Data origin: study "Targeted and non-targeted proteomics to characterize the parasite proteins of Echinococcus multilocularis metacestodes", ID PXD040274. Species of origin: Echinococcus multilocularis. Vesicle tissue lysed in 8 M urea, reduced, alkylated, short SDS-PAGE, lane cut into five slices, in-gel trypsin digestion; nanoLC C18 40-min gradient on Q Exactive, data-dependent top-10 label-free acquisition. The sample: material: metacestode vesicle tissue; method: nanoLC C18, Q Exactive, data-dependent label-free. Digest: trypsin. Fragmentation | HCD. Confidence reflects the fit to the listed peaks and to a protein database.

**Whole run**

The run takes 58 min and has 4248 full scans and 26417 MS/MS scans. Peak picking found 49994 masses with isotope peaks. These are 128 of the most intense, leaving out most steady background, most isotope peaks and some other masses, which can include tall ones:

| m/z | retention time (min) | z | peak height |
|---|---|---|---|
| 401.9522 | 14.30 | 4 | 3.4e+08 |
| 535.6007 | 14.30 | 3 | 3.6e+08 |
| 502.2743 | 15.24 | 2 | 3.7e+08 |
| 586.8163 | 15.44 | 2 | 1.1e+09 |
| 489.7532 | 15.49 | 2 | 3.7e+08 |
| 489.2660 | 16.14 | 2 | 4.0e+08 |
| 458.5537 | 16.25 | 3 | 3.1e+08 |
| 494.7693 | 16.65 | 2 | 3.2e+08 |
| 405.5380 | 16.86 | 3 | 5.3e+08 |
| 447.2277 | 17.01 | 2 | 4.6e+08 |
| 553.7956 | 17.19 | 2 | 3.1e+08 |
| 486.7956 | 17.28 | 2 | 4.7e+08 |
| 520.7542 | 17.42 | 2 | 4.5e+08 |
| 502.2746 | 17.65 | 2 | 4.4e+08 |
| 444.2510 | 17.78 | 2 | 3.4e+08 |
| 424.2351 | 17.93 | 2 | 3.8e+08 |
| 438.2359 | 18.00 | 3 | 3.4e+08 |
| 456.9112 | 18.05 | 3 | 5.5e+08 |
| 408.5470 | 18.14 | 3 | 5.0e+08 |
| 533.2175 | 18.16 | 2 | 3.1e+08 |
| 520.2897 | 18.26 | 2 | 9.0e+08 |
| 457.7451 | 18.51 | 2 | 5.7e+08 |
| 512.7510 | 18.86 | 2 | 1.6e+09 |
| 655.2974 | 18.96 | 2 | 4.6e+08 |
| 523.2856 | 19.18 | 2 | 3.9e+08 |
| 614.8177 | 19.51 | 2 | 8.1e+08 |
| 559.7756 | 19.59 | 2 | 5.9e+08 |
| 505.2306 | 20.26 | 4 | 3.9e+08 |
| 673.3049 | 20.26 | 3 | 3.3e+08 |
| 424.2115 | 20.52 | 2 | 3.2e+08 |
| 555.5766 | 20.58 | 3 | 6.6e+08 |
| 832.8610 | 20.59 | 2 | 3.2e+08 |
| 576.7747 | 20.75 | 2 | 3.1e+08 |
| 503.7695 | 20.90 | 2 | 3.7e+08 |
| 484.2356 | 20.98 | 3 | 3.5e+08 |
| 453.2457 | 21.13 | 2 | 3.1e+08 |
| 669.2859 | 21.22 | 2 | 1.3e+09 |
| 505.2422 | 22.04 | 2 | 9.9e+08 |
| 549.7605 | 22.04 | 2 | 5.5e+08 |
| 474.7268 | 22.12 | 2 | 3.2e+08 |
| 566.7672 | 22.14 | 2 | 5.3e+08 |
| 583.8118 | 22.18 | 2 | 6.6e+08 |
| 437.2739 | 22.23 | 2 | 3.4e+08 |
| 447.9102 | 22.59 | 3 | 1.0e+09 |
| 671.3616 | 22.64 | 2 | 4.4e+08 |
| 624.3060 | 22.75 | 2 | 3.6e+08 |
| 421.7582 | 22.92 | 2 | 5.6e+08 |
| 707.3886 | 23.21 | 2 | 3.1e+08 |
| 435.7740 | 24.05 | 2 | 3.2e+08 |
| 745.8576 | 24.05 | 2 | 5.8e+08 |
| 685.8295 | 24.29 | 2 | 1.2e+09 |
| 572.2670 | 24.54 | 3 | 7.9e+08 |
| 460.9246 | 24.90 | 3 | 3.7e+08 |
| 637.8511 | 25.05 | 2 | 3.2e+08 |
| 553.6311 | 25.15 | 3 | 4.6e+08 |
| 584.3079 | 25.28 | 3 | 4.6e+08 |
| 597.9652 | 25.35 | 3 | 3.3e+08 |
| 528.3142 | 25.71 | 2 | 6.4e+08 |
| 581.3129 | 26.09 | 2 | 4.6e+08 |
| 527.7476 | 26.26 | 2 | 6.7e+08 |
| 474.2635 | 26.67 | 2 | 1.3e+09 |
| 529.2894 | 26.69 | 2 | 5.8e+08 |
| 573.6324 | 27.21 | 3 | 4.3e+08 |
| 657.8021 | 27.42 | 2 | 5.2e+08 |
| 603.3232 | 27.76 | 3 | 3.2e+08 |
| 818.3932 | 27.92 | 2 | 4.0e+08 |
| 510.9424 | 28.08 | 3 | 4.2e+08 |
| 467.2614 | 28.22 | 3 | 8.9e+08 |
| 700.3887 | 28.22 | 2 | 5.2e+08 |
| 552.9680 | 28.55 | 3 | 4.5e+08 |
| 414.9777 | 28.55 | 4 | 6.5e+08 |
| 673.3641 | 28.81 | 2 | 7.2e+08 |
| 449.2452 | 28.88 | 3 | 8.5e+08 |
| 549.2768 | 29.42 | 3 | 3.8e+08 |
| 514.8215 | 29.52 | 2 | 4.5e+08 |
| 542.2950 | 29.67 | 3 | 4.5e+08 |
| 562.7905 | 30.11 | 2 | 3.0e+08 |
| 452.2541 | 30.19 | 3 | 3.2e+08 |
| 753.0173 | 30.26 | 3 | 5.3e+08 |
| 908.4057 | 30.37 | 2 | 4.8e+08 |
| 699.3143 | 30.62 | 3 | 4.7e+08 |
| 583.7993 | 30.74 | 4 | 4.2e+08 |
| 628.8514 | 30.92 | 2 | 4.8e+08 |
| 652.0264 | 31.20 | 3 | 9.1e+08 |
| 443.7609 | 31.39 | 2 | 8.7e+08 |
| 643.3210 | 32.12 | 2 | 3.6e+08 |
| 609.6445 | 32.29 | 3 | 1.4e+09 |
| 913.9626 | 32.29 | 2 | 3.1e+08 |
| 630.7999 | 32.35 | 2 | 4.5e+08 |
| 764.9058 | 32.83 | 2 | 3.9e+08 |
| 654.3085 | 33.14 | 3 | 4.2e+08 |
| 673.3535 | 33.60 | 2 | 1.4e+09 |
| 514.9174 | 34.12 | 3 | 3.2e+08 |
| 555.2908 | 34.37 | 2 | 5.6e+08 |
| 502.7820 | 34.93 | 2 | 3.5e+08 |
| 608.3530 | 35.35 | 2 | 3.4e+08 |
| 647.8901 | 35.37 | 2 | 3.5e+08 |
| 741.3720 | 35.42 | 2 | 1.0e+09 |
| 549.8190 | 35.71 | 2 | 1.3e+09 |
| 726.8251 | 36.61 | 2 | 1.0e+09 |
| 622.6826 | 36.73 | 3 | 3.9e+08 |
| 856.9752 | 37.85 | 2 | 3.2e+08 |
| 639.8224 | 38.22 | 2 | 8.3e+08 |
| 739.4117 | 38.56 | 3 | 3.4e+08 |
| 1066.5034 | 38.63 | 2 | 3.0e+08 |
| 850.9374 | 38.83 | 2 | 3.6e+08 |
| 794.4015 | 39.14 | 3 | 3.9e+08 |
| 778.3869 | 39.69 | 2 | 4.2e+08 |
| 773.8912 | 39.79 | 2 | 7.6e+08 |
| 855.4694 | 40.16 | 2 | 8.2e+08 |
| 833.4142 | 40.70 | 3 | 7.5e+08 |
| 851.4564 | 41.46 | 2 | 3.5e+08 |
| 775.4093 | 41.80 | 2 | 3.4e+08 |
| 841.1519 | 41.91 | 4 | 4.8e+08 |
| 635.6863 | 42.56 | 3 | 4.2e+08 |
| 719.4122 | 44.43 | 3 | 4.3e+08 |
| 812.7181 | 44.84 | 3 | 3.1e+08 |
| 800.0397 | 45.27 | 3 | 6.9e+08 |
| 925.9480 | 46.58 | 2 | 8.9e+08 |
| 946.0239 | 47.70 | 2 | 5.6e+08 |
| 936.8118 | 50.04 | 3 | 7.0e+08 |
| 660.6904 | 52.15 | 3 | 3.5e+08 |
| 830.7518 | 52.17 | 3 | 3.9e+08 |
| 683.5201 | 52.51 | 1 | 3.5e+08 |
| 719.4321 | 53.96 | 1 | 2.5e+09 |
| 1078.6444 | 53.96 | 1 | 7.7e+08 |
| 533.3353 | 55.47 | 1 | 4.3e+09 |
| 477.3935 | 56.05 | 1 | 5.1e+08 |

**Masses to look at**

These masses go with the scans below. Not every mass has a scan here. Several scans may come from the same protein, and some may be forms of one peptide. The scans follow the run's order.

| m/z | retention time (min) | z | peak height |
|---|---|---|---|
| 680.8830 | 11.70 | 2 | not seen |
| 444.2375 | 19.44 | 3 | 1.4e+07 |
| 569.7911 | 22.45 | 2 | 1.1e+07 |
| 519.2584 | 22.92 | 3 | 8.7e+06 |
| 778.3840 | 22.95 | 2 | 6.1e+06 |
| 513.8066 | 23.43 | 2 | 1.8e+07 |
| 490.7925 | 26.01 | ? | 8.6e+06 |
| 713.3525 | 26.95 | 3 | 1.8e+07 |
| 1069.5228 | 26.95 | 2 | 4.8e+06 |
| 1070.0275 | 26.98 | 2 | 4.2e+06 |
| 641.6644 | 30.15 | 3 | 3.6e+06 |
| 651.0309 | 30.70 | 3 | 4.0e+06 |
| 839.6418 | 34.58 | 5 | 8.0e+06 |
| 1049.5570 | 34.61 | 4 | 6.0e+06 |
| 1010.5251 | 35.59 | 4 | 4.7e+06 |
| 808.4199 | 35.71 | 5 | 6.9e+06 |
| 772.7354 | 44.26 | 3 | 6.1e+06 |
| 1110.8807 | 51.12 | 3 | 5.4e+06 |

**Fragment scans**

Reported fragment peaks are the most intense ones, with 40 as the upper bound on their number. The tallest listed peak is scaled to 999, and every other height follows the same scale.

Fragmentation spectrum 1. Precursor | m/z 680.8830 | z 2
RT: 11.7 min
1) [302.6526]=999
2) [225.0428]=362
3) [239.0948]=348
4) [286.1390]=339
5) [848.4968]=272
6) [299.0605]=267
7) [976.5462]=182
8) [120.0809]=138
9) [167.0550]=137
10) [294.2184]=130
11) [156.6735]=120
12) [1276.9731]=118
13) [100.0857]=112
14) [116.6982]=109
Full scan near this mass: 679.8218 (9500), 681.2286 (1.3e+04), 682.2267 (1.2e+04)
Peak identities:
* 286.1390 = b3
* 848.4968 = y7
* 976.5462 = y8
* 120.0809 = immonium F
Possible peptides:
- LGDVQTLQAFLR (fairly high)
From: Spectrin alpha actinin (EmuJ_000151600, A0A087VZH0)

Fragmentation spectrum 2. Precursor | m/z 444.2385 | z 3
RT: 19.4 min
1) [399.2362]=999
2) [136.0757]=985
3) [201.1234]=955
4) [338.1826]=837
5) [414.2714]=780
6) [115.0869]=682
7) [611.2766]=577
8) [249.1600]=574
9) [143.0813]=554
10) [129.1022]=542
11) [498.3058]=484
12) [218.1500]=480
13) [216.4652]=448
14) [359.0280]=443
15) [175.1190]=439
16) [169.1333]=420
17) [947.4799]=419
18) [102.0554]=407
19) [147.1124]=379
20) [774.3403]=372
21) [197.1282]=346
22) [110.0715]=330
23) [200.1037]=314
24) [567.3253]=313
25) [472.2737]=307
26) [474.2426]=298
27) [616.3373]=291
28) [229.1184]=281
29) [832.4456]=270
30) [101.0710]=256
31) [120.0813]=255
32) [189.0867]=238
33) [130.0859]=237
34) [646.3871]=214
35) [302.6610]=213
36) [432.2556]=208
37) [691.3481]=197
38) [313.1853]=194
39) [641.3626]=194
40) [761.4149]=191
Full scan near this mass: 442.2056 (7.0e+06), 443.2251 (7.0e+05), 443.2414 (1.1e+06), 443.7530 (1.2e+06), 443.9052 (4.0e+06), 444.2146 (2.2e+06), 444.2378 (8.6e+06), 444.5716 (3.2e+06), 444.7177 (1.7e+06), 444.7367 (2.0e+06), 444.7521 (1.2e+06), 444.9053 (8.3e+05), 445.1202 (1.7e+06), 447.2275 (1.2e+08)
Peak identities:
* 115.0869 = a2
* 143.0813 = b2
* 175.1190 = y1
* 947.4799 = y8
* 102.0554 = immonium E
* 200.1037 = b3
* 472.2737 = int. TIKE
* 474.2426 = y8(2+)
* 832.4456 = y7
* 646.3871 = y5
* 432.2556 = y3
* 313.1853 = int. AGAI
* 761.4149 = y6
Possible peptides:
- AAGAIDADTIKER (high)
From: Spectrin alpha actinin (EmuJ_000151600, A0A087VZH0)

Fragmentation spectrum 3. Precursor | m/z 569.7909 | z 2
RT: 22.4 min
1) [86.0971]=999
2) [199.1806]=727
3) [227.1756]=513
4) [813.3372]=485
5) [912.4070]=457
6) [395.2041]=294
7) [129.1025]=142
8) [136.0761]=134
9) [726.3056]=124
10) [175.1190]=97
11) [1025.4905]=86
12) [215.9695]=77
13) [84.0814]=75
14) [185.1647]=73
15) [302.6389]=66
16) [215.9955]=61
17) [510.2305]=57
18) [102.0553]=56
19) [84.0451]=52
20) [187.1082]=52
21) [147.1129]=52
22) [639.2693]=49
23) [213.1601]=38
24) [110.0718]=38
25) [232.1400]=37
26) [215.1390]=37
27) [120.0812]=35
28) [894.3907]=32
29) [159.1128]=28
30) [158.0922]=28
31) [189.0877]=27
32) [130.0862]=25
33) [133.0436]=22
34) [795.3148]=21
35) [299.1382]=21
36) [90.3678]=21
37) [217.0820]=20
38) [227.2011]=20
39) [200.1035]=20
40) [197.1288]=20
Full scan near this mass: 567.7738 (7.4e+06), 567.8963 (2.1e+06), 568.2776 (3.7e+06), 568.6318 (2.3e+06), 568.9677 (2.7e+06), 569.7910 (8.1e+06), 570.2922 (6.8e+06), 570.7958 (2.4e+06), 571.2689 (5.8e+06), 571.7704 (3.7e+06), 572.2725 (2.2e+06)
Peak identities:
* 86.0971 = immonium L/I
* 199.1806 = a2
* 227.1756 = b2
* 813.3372 = y7
* 912.4070 = y8
* 395.2041 = y3
* 136.0761 = immonium Y
* 726.3056 = y6
* 175.1190 = y1
* 1025.4905 = y9
* 185.1647 = int. LV-CO
* 510.2305 = y4
* 102.0553 = immonium E
* 84.0451 = immonium E-H2O
* 187.1082 = int. VS
* 639.2693 = y5
* 213.1601 = int. LV
* 232.1400 = y2
* 894.3907 = y8-H2O
* 159.1128 = int. VS-CO
* 158.0922 = y1-NH3
* 189.0877 = int. SE-CO
* 217.0820 = int. SE
Possible peptides:
- ILVSSEDYGR (high)
From: Spectrin alpha actinin (EmuJ_000151600, A0A087VZH0)

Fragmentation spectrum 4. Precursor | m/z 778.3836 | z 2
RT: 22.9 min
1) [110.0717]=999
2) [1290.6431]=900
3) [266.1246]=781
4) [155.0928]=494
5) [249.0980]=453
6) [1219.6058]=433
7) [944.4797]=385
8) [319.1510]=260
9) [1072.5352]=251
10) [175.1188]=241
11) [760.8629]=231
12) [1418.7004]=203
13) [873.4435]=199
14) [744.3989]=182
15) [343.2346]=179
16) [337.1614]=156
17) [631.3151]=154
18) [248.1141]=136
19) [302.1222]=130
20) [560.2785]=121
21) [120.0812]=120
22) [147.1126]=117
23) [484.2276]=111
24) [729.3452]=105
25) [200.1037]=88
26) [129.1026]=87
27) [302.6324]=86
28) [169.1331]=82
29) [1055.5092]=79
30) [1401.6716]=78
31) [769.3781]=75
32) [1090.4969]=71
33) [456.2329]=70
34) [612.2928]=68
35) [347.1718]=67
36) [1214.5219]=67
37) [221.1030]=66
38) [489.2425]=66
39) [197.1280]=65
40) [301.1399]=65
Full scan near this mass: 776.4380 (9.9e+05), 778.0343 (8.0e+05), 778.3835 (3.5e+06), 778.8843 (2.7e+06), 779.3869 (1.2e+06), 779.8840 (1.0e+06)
Peak identities:
* 110.0717 = immonium H
* 1290.6431 = y12
* 266.1246 = b2
* 249.0980 = b2-NH3
* 1219.6058 = y11
* 944.4797 = y9
* 319.1510 = b3-H2O
* 1072.5352 = y10
* 175.1188 = y1
* 1418.7004 = y13
* 873.4435 = y8
* 744.3989 = y7
* 337.1614 = b3
* 631.3151 = y6
* 248.1141 = b2-H2O
* 560.2785 = y5
* 120.0812 = immonium F
* 484.2276 = b4
* 200.1037 = int. QA
* 1055.5092 = y10-NH3
* 1401.6716 = y13-NH3
* 769.3781 = prec-H2O(2+)
* 456.2329 = a4
* 612.2928 = b5
* 347.1718 = int. QAF
* 489.2425 = y4
Possible peptides:
- HQAFQAELAANAER (high)
From: Spectrin alpha actinin (EmuJ_000151600, A0A087VZH0)

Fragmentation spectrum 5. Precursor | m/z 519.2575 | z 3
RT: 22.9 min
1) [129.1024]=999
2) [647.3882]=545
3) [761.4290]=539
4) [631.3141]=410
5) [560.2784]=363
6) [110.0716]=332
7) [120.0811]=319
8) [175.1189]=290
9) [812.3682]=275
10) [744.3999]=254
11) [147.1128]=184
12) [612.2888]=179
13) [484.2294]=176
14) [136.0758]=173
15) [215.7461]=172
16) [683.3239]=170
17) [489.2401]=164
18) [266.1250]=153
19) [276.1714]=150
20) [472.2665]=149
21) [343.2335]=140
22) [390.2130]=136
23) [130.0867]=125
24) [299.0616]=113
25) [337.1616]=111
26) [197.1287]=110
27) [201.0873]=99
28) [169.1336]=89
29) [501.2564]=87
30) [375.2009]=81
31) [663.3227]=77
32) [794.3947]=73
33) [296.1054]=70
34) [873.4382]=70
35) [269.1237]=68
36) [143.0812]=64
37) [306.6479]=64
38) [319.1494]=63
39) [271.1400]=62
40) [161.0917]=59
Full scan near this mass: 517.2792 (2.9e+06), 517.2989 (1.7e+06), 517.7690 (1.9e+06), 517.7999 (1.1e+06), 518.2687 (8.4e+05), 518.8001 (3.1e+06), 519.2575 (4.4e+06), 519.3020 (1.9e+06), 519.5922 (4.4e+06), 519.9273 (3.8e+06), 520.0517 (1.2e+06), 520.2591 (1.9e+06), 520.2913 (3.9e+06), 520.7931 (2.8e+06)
Same neutral mass as scan 4, at another charge and at about the same time. Recurring here: that scan's b4, b5, y1, y4, y5, y6, y7 and y8.
Peak identities:
* 631.3141 = y6
* 560.2784 = y5
* 110.0716 = immonium H
* 120.0811 = immonium F
* 175.1189 = y1
* 812.3682 = b7
* 744.3999 = y7
* 612.2888 = b5
* 484.2294 = b4
* 683.3239 = b6
* 489.2401 = y4
* 266.1250 = b2
* 337.1616 = b3
* 201.0873 = int. AE
* 375.2009 = y3
* 873.4382 = y8
* 143.0812 = int. AA
* 306.6479 = b5(2+)
* 319.1494 = b3-H2O
Possible peptides:
- HQAFQAELAANAER (high)
From: Spectrin alpha actinin (EmuJ_000151600, A0A087VZH0)

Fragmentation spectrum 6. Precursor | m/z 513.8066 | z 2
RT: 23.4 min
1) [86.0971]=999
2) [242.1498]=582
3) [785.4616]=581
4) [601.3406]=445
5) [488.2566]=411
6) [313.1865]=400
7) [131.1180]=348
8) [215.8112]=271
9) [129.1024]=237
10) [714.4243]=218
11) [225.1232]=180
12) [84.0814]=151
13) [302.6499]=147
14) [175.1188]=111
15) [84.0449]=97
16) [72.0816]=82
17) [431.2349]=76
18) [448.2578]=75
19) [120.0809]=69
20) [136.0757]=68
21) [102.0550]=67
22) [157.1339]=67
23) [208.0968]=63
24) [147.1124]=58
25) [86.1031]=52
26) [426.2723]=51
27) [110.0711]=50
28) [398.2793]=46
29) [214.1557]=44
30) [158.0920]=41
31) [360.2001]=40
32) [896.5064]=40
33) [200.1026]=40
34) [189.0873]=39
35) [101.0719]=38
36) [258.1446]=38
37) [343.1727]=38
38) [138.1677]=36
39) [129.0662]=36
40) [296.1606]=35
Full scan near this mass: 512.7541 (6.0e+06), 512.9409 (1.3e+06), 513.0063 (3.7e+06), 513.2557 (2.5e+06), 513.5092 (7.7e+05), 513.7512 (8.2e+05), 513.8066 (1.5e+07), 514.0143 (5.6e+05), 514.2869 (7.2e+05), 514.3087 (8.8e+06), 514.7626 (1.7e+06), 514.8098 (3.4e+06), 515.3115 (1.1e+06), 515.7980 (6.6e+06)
Peak identities:
* 86.0971 = immonium L/I
* 242.1498 = b2
* 785.4616 = y8
* 601.3406 = y6
* 488.2566 = y5
* 313.1865 = b3
* 714.4243 = y7
* 225.1232 = b2-NH3
* 175.1188 = y1
* 84.0449 = immonium Q-NH3
* 431.2349 = y4
* 426.2723 = b4
* 214.1557 = a2
* 158.0920 = y1-NH3
* 360.2001 = y3
* 200.1026 = int. QA
* 101.0719 = immonium Q
* 343.1727 = y3-NH3
* 129.0662 = int. GA
* 296.1606 = b3-NH3
Possible peptides:
- LQAILGAGQR (high)
From: Spectrin alpha actinin (EmuJ_000151600, A0A087VZH0)

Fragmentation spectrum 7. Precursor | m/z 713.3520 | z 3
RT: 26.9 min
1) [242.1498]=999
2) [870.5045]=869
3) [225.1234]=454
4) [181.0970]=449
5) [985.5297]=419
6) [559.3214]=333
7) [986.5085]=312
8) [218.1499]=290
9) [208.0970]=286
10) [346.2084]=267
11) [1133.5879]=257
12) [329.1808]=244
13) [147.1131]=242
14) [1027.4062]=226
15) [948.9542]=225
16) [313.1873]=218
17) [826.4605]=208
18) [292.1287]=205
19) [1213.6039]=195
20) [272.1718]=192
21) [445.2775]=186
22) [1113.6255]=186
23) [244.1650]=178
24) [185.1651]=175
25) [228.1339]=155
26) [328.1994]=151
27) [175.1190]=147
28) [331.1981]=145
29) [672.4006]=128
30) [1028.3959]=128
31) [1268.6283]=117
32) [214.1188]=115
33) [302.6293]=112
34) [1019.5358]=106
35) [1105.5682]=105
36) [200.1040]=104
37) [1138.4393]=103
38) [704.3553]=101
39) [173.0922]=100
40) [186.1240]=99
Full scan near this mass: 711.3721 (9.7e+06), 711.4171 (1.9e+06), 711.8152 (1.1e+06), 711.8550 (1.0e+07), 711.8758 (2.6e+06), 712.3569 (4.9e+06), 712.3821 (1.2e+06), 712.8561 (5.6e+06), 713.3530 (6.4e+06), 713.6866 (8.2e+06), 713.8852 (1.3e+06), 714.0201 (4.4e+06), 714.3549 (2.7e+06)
Peak identities:
* 242.1498 = b2
* 870.5045 = y8
* 225.1234 = b2-NH3
* 985.5297 = y9
* 559.3214 = y5
* 218.1499 = y2
* 346.2084 = y3
* 329.1808 = y3-NH3
* 147.1131 = y1
* 948.9542 = y17(2+)
* 313.1873 = b3
* 445.2775 = y4
* 1113.6255 = y10
* 228.1339 = int. IN
* 328.1994 = y3-H2O
* 672.4006 = y6
* 214.1188 = int. NV
* 200.1040 = int. QA
* 173.0922 = int. AT
* 186.1240 = int. NV-CO
Possible peptides:
- LQATMDDSYKDPTINVQAK (high)
From: Spectrin alpha actinin (EmuJ_000151600, A0A087VZH0)

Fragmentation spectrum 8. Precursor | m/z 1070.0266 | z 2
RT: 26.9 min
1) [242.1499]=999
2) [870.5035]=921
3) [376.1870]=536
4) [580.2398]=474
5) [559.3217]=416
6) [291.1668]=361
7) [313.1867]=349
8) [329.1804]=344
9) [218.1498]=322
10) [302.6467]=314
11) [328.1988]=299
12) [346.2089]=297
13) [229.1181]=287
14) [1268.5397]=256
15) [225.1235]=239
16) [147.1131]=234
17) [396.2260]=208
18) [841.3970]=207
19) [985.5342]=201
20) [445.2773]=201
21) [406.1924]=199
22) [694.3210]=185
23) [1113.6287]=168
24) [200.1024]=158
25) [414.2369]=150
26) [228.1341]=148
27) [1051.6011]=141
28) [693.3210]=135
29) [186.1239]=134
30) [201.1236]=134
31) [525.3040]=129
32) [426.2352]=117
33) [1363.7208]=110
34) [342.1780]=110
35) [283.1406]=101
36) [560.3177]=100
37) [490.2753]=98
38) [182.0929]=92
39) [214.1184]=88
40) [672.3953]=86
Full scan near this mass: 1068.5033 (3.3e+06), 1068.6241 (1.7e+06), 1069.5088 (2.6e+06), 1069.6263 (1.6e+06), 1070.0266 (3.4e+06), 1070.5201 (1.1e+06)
Peak identities:
* 242.1499 = b2
* 870.5035 = y8
* 559.3217 = y5
* 313.1867 = b3
* 329.1804 = y3-NH3
* 218.1498 = y2
* 328.1988 = y3-H2O
* 346.2089 = y3
* 1268.5397 = b11
* 225.1235 = b2-NH3
* 147.1131 = y1
* 396.2260 = b4-H2O
* 985.5342 = y9
* 445.2773 = y4
* 1113.6287 = y10
* 200.1024 = int. QA
* 414.2369 = b4
* 228.1341 = int. IN
* 186.1239 = int. NV-CO
* 201.1236 = y2-NH3
* 525.3040 = int. PTINV
* 426.2352 = int. PTIN
* 1363.7208 = y12
* 342.1780 = int. NVQ
* 214.1184 = int. NV
Possible peptides:
- LQATMDDSYKDPTINVQAK at M+1 (high)
From: Spectrin alpha actinin (EmuJ_000151600, A0A087VZH0)

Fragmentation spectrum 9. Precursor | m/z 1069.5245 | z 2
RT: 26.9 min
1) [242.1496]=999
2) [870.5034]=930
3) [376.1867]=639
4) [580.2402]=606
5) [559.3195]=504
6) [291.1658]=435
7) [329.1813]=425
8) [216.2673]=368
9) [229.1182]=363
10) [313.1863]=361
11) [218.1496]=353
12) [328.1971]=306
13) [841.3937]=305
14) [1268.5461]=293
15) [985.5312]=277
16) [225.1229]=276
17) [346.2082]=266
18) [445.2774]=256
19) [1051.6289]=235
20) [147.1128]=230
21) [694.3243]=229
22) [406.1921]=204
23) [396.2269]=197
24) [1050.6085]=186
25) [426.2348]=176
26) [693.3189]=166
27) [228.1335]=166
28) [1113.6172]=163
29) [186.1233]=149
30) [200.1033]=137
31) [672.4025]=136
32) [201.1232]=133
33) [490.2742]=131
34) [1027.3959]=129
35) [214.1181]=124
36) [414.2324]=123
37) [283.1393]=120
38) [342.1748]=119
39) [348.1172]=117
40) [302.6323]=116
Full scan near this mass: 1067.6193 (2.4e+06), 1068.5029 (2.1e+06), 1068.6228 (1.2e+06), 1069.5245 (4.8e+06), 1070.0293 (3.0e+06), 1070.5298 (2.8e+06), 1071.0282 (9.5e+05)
The same neutral mass as scan 7, at another charge and at about the same time. The peaks in common include that scan's y2, y3, y4, y5, y6, y8, y9 and y10.
Peak identities:
* 242.1496 = b2
* 870.5034 = y8
* 559.3195 = y5
* 329.1813 = y3-NH3
* 313.1863 = b3
* 218.1496 = y2
* 328.1971 = y3-H2O
* 1268.5461 = b11
* 985.5312 = y9
* 225.1229 = b2-NH3
* 346.2082 = y3
* 445.2774 = y4
* 147.1128 = y1
* 396.2269 = b4-H2O
* 426.2348 = int. PTIN
* 228.1335 = int. IN
* 1113.6172 = y10
* 186.1233 = int. NV-CO
* 200.1033 = int. QA
* 672.4025 = y6
* 201.1232 = y2-NH3
* 214.1181 = int. NV
* 414.2324 = b4
* 342.1748 = int. NVQ
Possible peptides:
- LQATMDDSYKDPTINVQAK (high)
From: Spectrin alpha actinin (EmuJ_000151600, A0A087VZH0)

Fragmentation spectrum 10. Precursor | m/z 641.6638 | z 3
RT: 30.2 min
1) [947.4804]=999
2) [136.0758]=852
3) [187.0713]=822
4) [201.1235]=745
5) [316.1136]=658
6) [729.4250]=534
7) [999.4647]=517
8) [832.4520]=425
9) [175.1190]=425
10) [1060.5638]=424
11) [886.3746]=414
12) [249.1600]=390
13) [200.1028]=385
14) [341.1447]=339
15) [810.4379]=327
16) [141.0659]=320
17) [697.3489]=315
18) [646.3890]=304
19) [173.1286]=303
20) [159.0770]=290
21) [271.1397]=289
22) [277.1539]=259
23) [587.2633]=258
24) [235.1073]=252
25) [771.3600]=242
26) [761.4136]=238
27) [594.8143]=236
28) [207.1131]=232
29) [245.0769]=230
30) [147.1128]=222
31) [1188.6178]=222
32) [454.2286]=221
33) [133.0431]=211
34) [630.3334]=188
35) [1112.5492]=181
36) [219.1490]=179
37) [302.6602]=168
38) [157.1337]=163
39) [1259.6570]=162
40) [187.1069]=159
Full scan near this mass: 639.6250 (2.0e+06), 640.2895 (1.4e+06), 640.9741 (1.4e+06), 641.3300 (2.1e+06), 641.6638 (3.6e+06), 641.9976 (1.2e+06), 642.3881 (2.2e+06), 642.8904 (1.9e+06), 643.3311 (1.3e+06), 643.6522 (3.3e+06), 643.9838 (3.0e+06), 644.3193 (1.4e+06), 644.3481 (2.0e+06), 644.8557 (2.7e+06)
Peak identities:
* 947.4804 = y8
* 136.0758 = immonium Y
* 187.0713 = b2
* 316.1136 = b3
* 832.4520 = y7
* 175.1190 = y1
* 1060.5638 = y9
* 249.1600 = int. LY-CO
* 200.1028 = int. AAG
* 646.3890 = y5
* 159.0770 = a2
* 271.1397 = int. AAGA
* 277.1539 = int. LY
* 235.1073 = int. YA
* 761.4136 = y6
* 594.8143 = y11(2+)
* 207.1131 = int. YA-CO
* 245.0769 = int. DE
* 1188.6178 = y11
* 630.3334 = y12(2+)
* 1259.6570 = y12
Possible peptides:
- ADELYAAGAIDADTIKER at M+1 (fairly high)
From: Spectrin alpha actinin (EmuJ_000151600, A0A087VZH0)

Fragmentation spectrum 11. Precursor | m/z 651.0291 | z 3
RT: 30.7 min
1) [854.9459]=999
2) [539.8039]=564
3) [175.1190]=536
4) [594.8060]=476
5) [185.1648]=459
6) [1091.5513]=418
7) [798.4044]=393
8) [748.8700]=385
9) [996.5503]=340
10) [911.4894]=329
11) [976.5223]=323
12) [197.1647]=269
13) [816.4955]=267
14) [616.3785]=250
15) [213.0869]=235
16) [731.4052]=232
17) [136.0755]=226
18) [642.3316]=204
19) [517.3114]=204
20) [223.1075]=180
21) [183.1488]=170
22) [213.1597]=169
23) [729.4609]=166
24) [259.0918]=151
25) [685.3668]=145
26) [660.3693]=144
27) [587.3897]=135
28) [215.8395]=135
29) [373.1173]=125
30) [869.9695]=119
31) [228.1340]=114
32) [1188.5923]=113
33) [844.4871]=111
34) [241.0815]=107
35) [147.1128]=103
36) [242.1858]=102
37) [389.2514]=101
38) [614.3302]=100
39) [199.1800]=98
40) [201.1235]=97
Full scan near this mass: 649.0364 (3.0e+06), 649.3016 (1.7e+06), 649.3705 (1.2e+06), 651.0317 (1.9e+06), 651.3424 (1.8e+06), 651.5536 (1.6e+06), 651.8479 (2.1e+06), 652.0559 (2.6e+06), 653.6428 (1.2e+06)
Peak identities:
* 854.9459 = y15(2+)
* 539.8039 = y9(2+)
* 175.1190 = y1
* 798.4044 = y14(2+)
* 748.8700 = y13(2+)
* 911.4894 = y16(2+)
* 136.0755 = immonium Y
* 587.3897 = y5
* 242.1858 = b2
Possible peptides:
- KILVSSEDYGRDLISVR at M+1 (fairly high)
From: Spectrin alpha actinin (EmuJ_000151600, A0A087VZH0)

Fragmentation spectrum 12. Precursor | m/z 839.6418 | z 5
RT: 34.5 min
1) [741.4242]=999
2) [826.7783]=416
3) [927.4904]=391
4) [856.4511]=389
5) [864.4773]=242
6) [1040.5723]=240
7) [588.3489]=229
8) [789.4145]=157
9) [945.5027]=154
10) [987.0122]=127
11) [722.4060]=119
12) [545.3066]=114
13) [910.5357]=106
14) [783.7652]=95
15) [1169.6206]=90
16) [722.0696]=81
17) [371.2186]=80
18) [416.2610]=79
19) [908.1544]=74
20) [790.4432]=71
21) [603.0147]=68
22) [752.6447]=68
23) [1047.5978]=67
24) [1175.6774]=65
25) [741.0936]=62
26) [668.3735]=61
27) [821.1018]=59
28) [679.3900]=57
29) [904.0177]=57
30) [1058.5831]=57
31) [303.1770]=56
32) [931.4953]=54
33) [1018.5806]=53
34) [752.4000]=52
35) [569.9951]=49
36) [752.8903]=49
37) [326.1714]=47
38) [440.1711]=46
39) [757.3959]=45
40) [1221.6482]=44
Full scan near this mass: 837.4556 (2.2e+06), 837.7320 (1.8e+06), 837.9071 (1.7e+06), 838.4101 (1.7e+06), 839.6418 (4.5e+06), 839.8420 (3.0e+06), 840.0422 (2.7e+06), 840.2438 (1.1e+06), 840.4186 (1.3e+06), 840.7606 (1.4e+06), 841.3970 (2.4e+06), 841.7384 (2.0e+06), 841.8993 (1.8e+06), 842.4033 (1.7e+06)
Peak identities:
* 741.4242 = y6
* 826.7783 = b22(3+)
* 927.4904 = y8
* 856.4511 = y7
* 864.4773 = b23(3+)
* 1040.5723 = y9
* 588.3489 = b10(2+)
* 722.4060 = b19(3+) isotope
* 545.3066 = y4
* 910.5357 = b8
* 783.7652 = b21(3+)
* 1169.6206 = y10
* 722.0696 = b19(3+)
* 371.2186 = y6(2+)
* 416.2610 = y3
* 908.1544 = b24(3+)
* 603.0147 = b16(3+)
* 1047.5978 = b9
* 1175.6774 = b10
* 679.3900 = b18(3+)
* 904.0177 = b16(2+)
* 303.1770 = y2
* 1018.5806 = b18(2+)
* 569.9951 = b15(3+)
* 326.1714 = int. PVE
Possible peptides:
- RLEVEIVAHKPAVHQVTQQGQELMSNTELADPVEIQR at M+1 (fairly high)
From: Spectrin alpha actinin (EmuJ_000151600, A0A087VZH0)

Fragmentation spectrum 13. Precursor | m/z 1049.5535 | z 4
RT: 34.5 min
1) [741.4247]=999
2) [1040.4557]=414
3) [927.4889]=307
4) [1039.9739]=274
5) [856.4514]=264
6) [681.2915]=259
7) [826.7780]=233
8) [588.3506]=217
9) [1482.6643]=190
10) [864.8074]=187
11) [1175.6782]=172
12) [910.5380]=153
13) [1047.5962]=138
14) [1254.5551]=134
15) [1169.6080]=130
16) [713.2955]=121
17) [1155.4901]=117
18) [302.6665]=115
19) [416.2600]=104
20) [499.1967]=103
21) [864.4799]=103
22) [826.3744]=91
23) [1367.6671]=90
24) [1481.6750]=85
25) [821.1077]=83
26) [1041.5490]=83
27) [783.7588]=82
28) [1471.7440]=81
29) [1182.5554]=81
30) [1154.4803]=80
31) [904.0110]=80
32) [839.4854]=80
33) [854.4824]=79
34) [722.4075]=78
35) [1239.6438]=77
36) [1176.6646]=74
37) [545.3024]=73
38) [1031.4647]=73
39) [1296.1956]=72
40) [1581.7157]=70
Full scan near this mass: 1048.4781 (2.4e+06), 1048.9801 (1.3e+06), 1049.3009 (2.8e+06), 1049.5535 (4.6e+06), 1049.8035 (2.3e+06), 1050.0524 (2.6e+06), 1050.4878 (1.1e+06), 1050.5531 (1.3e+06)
Peak identities:
* 741.4247 = y6
* 927.4889 = y8
* 856.4514 = y7
* 826.7780 = b22(3+)
* 588.3506 = b10(2+)
* 864.8074 = b23(3+) isotope
* 1175.6782 = b10
* 910.5380 = b8
* 1047.5962 = b9
* 1169.6080 = y10
* 416.2600 = y3
* 864.4799 = b23(3+)
* 1367.6671 = y12-NH3
* 783.7588 = b21(3+)
* 1471.7440 = y13
* 904.0110 = b16(2+)
* 839.4854 = b7
* 854.4824 = b15(2+)
* 722.4075 = b6-H2O
* 1239.6438 = b22(2+)
* 545.3024 = y4
* 1296.1956 = b23(2+)
Possible peptides:
- RLEVEIVAHKPAVHQVTQQGQELMSNTELADPVEIQR at M+2 (fairly high)
From: Spectrin alpha actinin (EmuJ_000151600, A0A087VZH0)

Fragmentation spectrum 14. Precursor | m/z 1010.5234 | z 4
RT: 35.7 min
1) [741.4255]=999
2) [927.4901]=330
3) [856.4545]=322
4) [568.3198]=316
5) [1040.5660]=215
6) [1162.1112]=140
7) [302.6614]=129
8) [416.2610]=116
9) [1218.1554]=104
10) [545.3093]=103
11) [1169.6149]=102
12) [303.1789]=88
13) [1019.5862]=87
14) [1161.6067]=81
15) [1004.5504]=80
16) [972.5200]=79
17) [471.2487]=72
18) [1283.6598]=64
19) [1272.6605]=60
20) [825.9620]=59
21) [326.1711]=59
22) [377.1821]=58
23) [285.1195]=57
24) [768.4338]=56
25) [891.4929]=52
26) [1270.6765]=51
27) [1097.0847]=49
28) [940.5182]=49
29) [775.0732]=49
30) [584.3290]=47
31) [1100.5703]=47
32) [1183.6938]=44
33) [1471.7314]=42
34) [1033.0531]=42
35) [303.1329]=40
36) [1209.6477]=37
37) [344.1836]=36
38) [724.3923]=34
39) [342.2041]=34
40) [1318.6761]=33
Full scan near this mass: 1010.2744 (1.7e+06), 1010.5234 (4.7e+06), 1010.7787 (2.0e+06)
Peak identities:
* 741.4255 = y6
* 927.4901 = y8
* 856.4545 = y7
* 1040.5660 = y9
* 1162.1112 = b21(2+) isotope
* 416.2610 = y3
* 1218.1554 = b22(2+)
* 545.3093 = y4
* 1169.6149 = y10
* 303.1789 = y2
* 1019.5862 = b9
* 1161.6067 = b21(2+)
* 1004.5504 = b18(2+)
* 471.2487 = b4
* 1283.6598 = b23(2+)
* 825.9620 = b15(2+)
* 326.1711 = int. PVE
* 891.4929 = b8
* 1270.6765 = y11
* 1097.0847 = b20(2+)
* 940.5182 = b17(2+)
* 584.3290 = b5
* 1471.7314 = y13
* 1033.0531 = b19(2+)
* 1209.6477 = b22-NH3(2+)
* 344.1836 = int. TEL
* 724.3923 = y6-NH3
* 342.2041 = b3
* 1318.6761 = b24-NH3(2+)
Possible peptides:
- LEVEIVAHKPAVHQVTQQGQELMSNTELADPVEIQR at M+2 (fairly high)
- LEVEIVAHKPAVHQVTQQGQELMSN(deam)TELADPVEIQR at M+1 (very low)
From: Spectrin alpha actinin (EmuJ_000151600, A0A087VZH0)

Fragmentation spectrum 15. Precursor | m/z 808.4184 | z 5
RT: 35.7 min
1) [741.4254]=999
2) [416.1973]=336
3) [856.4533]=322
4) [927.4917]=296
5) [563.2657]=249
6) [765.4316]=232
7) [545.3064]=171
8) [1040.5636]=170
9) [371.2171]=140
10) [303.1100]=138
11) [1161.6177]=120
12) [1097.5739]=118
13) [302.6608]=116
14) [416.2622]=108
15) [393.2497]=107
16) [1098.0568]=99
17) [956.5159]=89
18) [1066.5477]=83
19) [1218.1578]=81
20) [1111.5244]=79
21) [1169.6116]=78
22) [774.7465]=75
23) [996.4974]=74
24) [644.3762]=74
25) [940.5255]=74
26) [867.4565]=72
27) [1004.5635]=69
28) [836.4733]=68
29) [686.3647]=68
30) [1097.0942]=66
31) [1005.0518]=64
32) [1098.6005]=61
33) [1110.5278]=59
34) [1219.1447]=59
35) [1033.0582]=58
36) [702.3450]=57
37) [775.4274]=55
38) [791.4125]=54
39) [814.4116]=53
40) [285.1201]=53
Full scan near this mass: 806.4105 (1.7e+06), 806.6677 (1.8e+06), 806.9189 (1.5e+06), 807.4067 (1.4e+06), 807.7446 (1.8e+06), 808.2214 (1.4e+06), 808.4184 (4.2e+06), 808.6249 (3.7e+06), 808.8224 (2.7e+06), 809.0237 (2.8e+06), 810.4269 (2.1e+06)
Peak identities:
* 741.4254 = y6
* 856.4533 = y7
* 927.4917 = y8
* 545.3064 = y4
* 371.2171 = y6(2+)
* 1161.6177 = b21(2+)
* 416.2622 = y3
* 1218.1578 = b22(2+)
* 1169.6116 = y10
* 774.7465 = b21(3+)
* 644.3762 = y5
* 940.5255 = b17(2+)
* 1004.5635 = b18(2+)
* 1097.0942 = b20(2+)
* 1033.0582 = b19(2+)
Possible peptides:
- LEVEIVAHKPAVHQVTQQGQELMSN(deam)TELADPVEIQR (low)
- LEVEIVAHKPAVHQVTQQGQELMSNTELADPVEIQR at M+1 (very low)
From: Spectrin alpha actinin (EmuJ_000151600, A0A087VZH0)

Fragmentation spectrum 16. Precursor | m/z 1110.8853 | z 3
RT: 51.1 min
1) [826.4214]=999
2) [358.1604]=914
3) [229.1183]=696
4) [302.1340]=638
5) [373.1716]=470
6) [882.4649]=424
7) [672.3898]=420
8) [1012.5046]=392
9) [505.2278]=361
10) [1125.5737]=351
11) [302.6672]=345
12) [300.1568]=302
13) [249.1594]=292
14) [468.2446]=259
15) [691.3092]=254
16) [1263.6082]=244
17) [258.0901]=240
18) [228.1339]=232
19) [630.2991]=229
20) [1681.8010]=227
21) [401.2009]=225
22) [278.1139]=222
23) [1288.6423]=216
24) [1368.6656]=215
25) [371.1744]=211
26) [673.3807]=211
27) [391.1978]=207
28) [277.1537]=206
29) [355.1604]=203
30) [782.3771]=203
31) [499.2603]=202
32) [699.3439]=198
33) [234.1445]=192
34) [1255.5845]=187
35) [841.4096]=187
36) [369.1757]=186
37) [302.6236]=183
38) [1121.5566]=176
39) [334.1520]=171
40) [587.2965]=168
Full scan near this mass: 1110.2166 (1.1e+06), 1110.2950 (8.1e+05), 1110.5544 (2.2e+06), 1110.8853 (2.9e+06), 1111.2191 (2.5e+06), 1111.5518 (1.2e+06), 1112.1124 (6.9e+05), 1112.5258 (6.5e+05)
Peak identities:
* 826.4214 = y8
* 302.1340 = b3
* 373.1716 = b4
* 1012.5046 = y9
* 1125.5737 = y10
* 300.1568 = int. DAL
* 468.2446 = b5-H2O
* 630.2991 = y6
* 401.2009 = int. DALT
* 1368.6656 = y12
* 371.1744 = int. PC(cam)L
* 355.1604 = b4-H2O
* 499.2603 = y5
* 699.3439 = int. PC(cam)LSQL
* 587.2965 = b6
Possible peptides:
- SVDALTPC(cam)LSQLTYEGLINELWPVMHGSAK at M+1 (fairly high)

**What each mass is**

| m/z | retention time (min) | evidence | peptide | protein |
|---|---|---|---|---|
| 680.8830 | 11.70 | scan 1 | LGDVQTLQAFLR | Spectrin alpha actinin (A0A087VZH0) |
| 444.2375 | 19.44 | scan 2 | AAGAIDADTIKER | Spectrin alpha actinin (A0A087VZH0) |
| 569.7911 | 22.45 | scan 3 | ILVSSEDYGR | Spectrin alpha actinin (A0A087VZH0) |
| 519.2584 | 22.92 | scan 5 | HQAFQAELAANAER | Spectrin alpha actinin (A0A087VZH0) |
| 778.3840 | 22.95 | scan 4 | HQAFQAELAANAER | Spectrin alpha actinin (A0A087VZH0) |
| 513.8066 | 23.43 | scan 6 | LQAILGAGQR | Spectrin alpha actinin (A0A087VZH0) |
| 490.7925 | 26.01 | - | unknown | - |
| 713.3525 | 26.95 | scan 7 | LQATMDDSYKDPTINVQAK | Spectrin alpha actinin (A0A087VZH0) |
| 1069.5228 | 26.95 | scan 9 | LQATMDDSYKDPTINVQAK | Spectrin alpha actinin (A0A087VZH0) |
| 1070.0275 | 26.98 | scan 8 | LQATMDDSYKDPTINVQAK at M+1 | Spectrin alpha actinin (A0A087VZH0) |
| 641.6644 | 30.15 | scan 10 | ADELYAAGAIDADTIKER at M+1 | Spectrin alpha actinin (A0A087VZH0) |
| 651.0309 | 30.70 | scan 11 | KILVSSEDYGRDLISVR at M+1 | Spectrin alpha actinin (A0A087VZH0) |
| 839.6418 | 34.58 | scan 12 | RLEVEIVAHKPAVHQVTQQGQELMSNTELADPVEIQR at M+1 | Spectrin alpha actinin (A0A087VZH0) |
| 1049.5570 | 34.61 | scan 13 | RLEVEIVAHKPAVHQVTQQGQELMSNTELADPVEIQR at M+2 | Spectrin alpha actinin (A0A087VZH0) |
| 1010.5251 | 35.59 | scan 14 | LEVEIVAHKPAVHQVTQQGQELMSNTELADPVEIQR at M+2 | Spectrin alpha actinin (A0A087VZH0) |
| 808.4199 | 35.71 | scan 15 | LEVEIVAHKPAVHQVTQQGQELMSN(deam)TELADPVEIQR (uncertain) | Spectrin alpha actinin (A0A087VZH0) |
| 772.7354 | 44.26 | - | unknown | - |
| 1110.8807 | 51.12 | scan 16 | SVDALTPC(cam)LSQLTYEGLINELWPVMHGSAK at M+1 | - |

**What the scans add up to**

- Scans 1, 2, 3, 4, 5, 6, 7, 8, 9, 10, 11, 12, 13, 14 and 15: 10 peptides of Spectrin alpha actinin (EmuJ_000151600, A0A087VZH0). These scans cover residues 1508-1519, 1532-1550, 1554-1577, 1683-1700, 1746-1762 and 1770-1806 of its 2430 residues.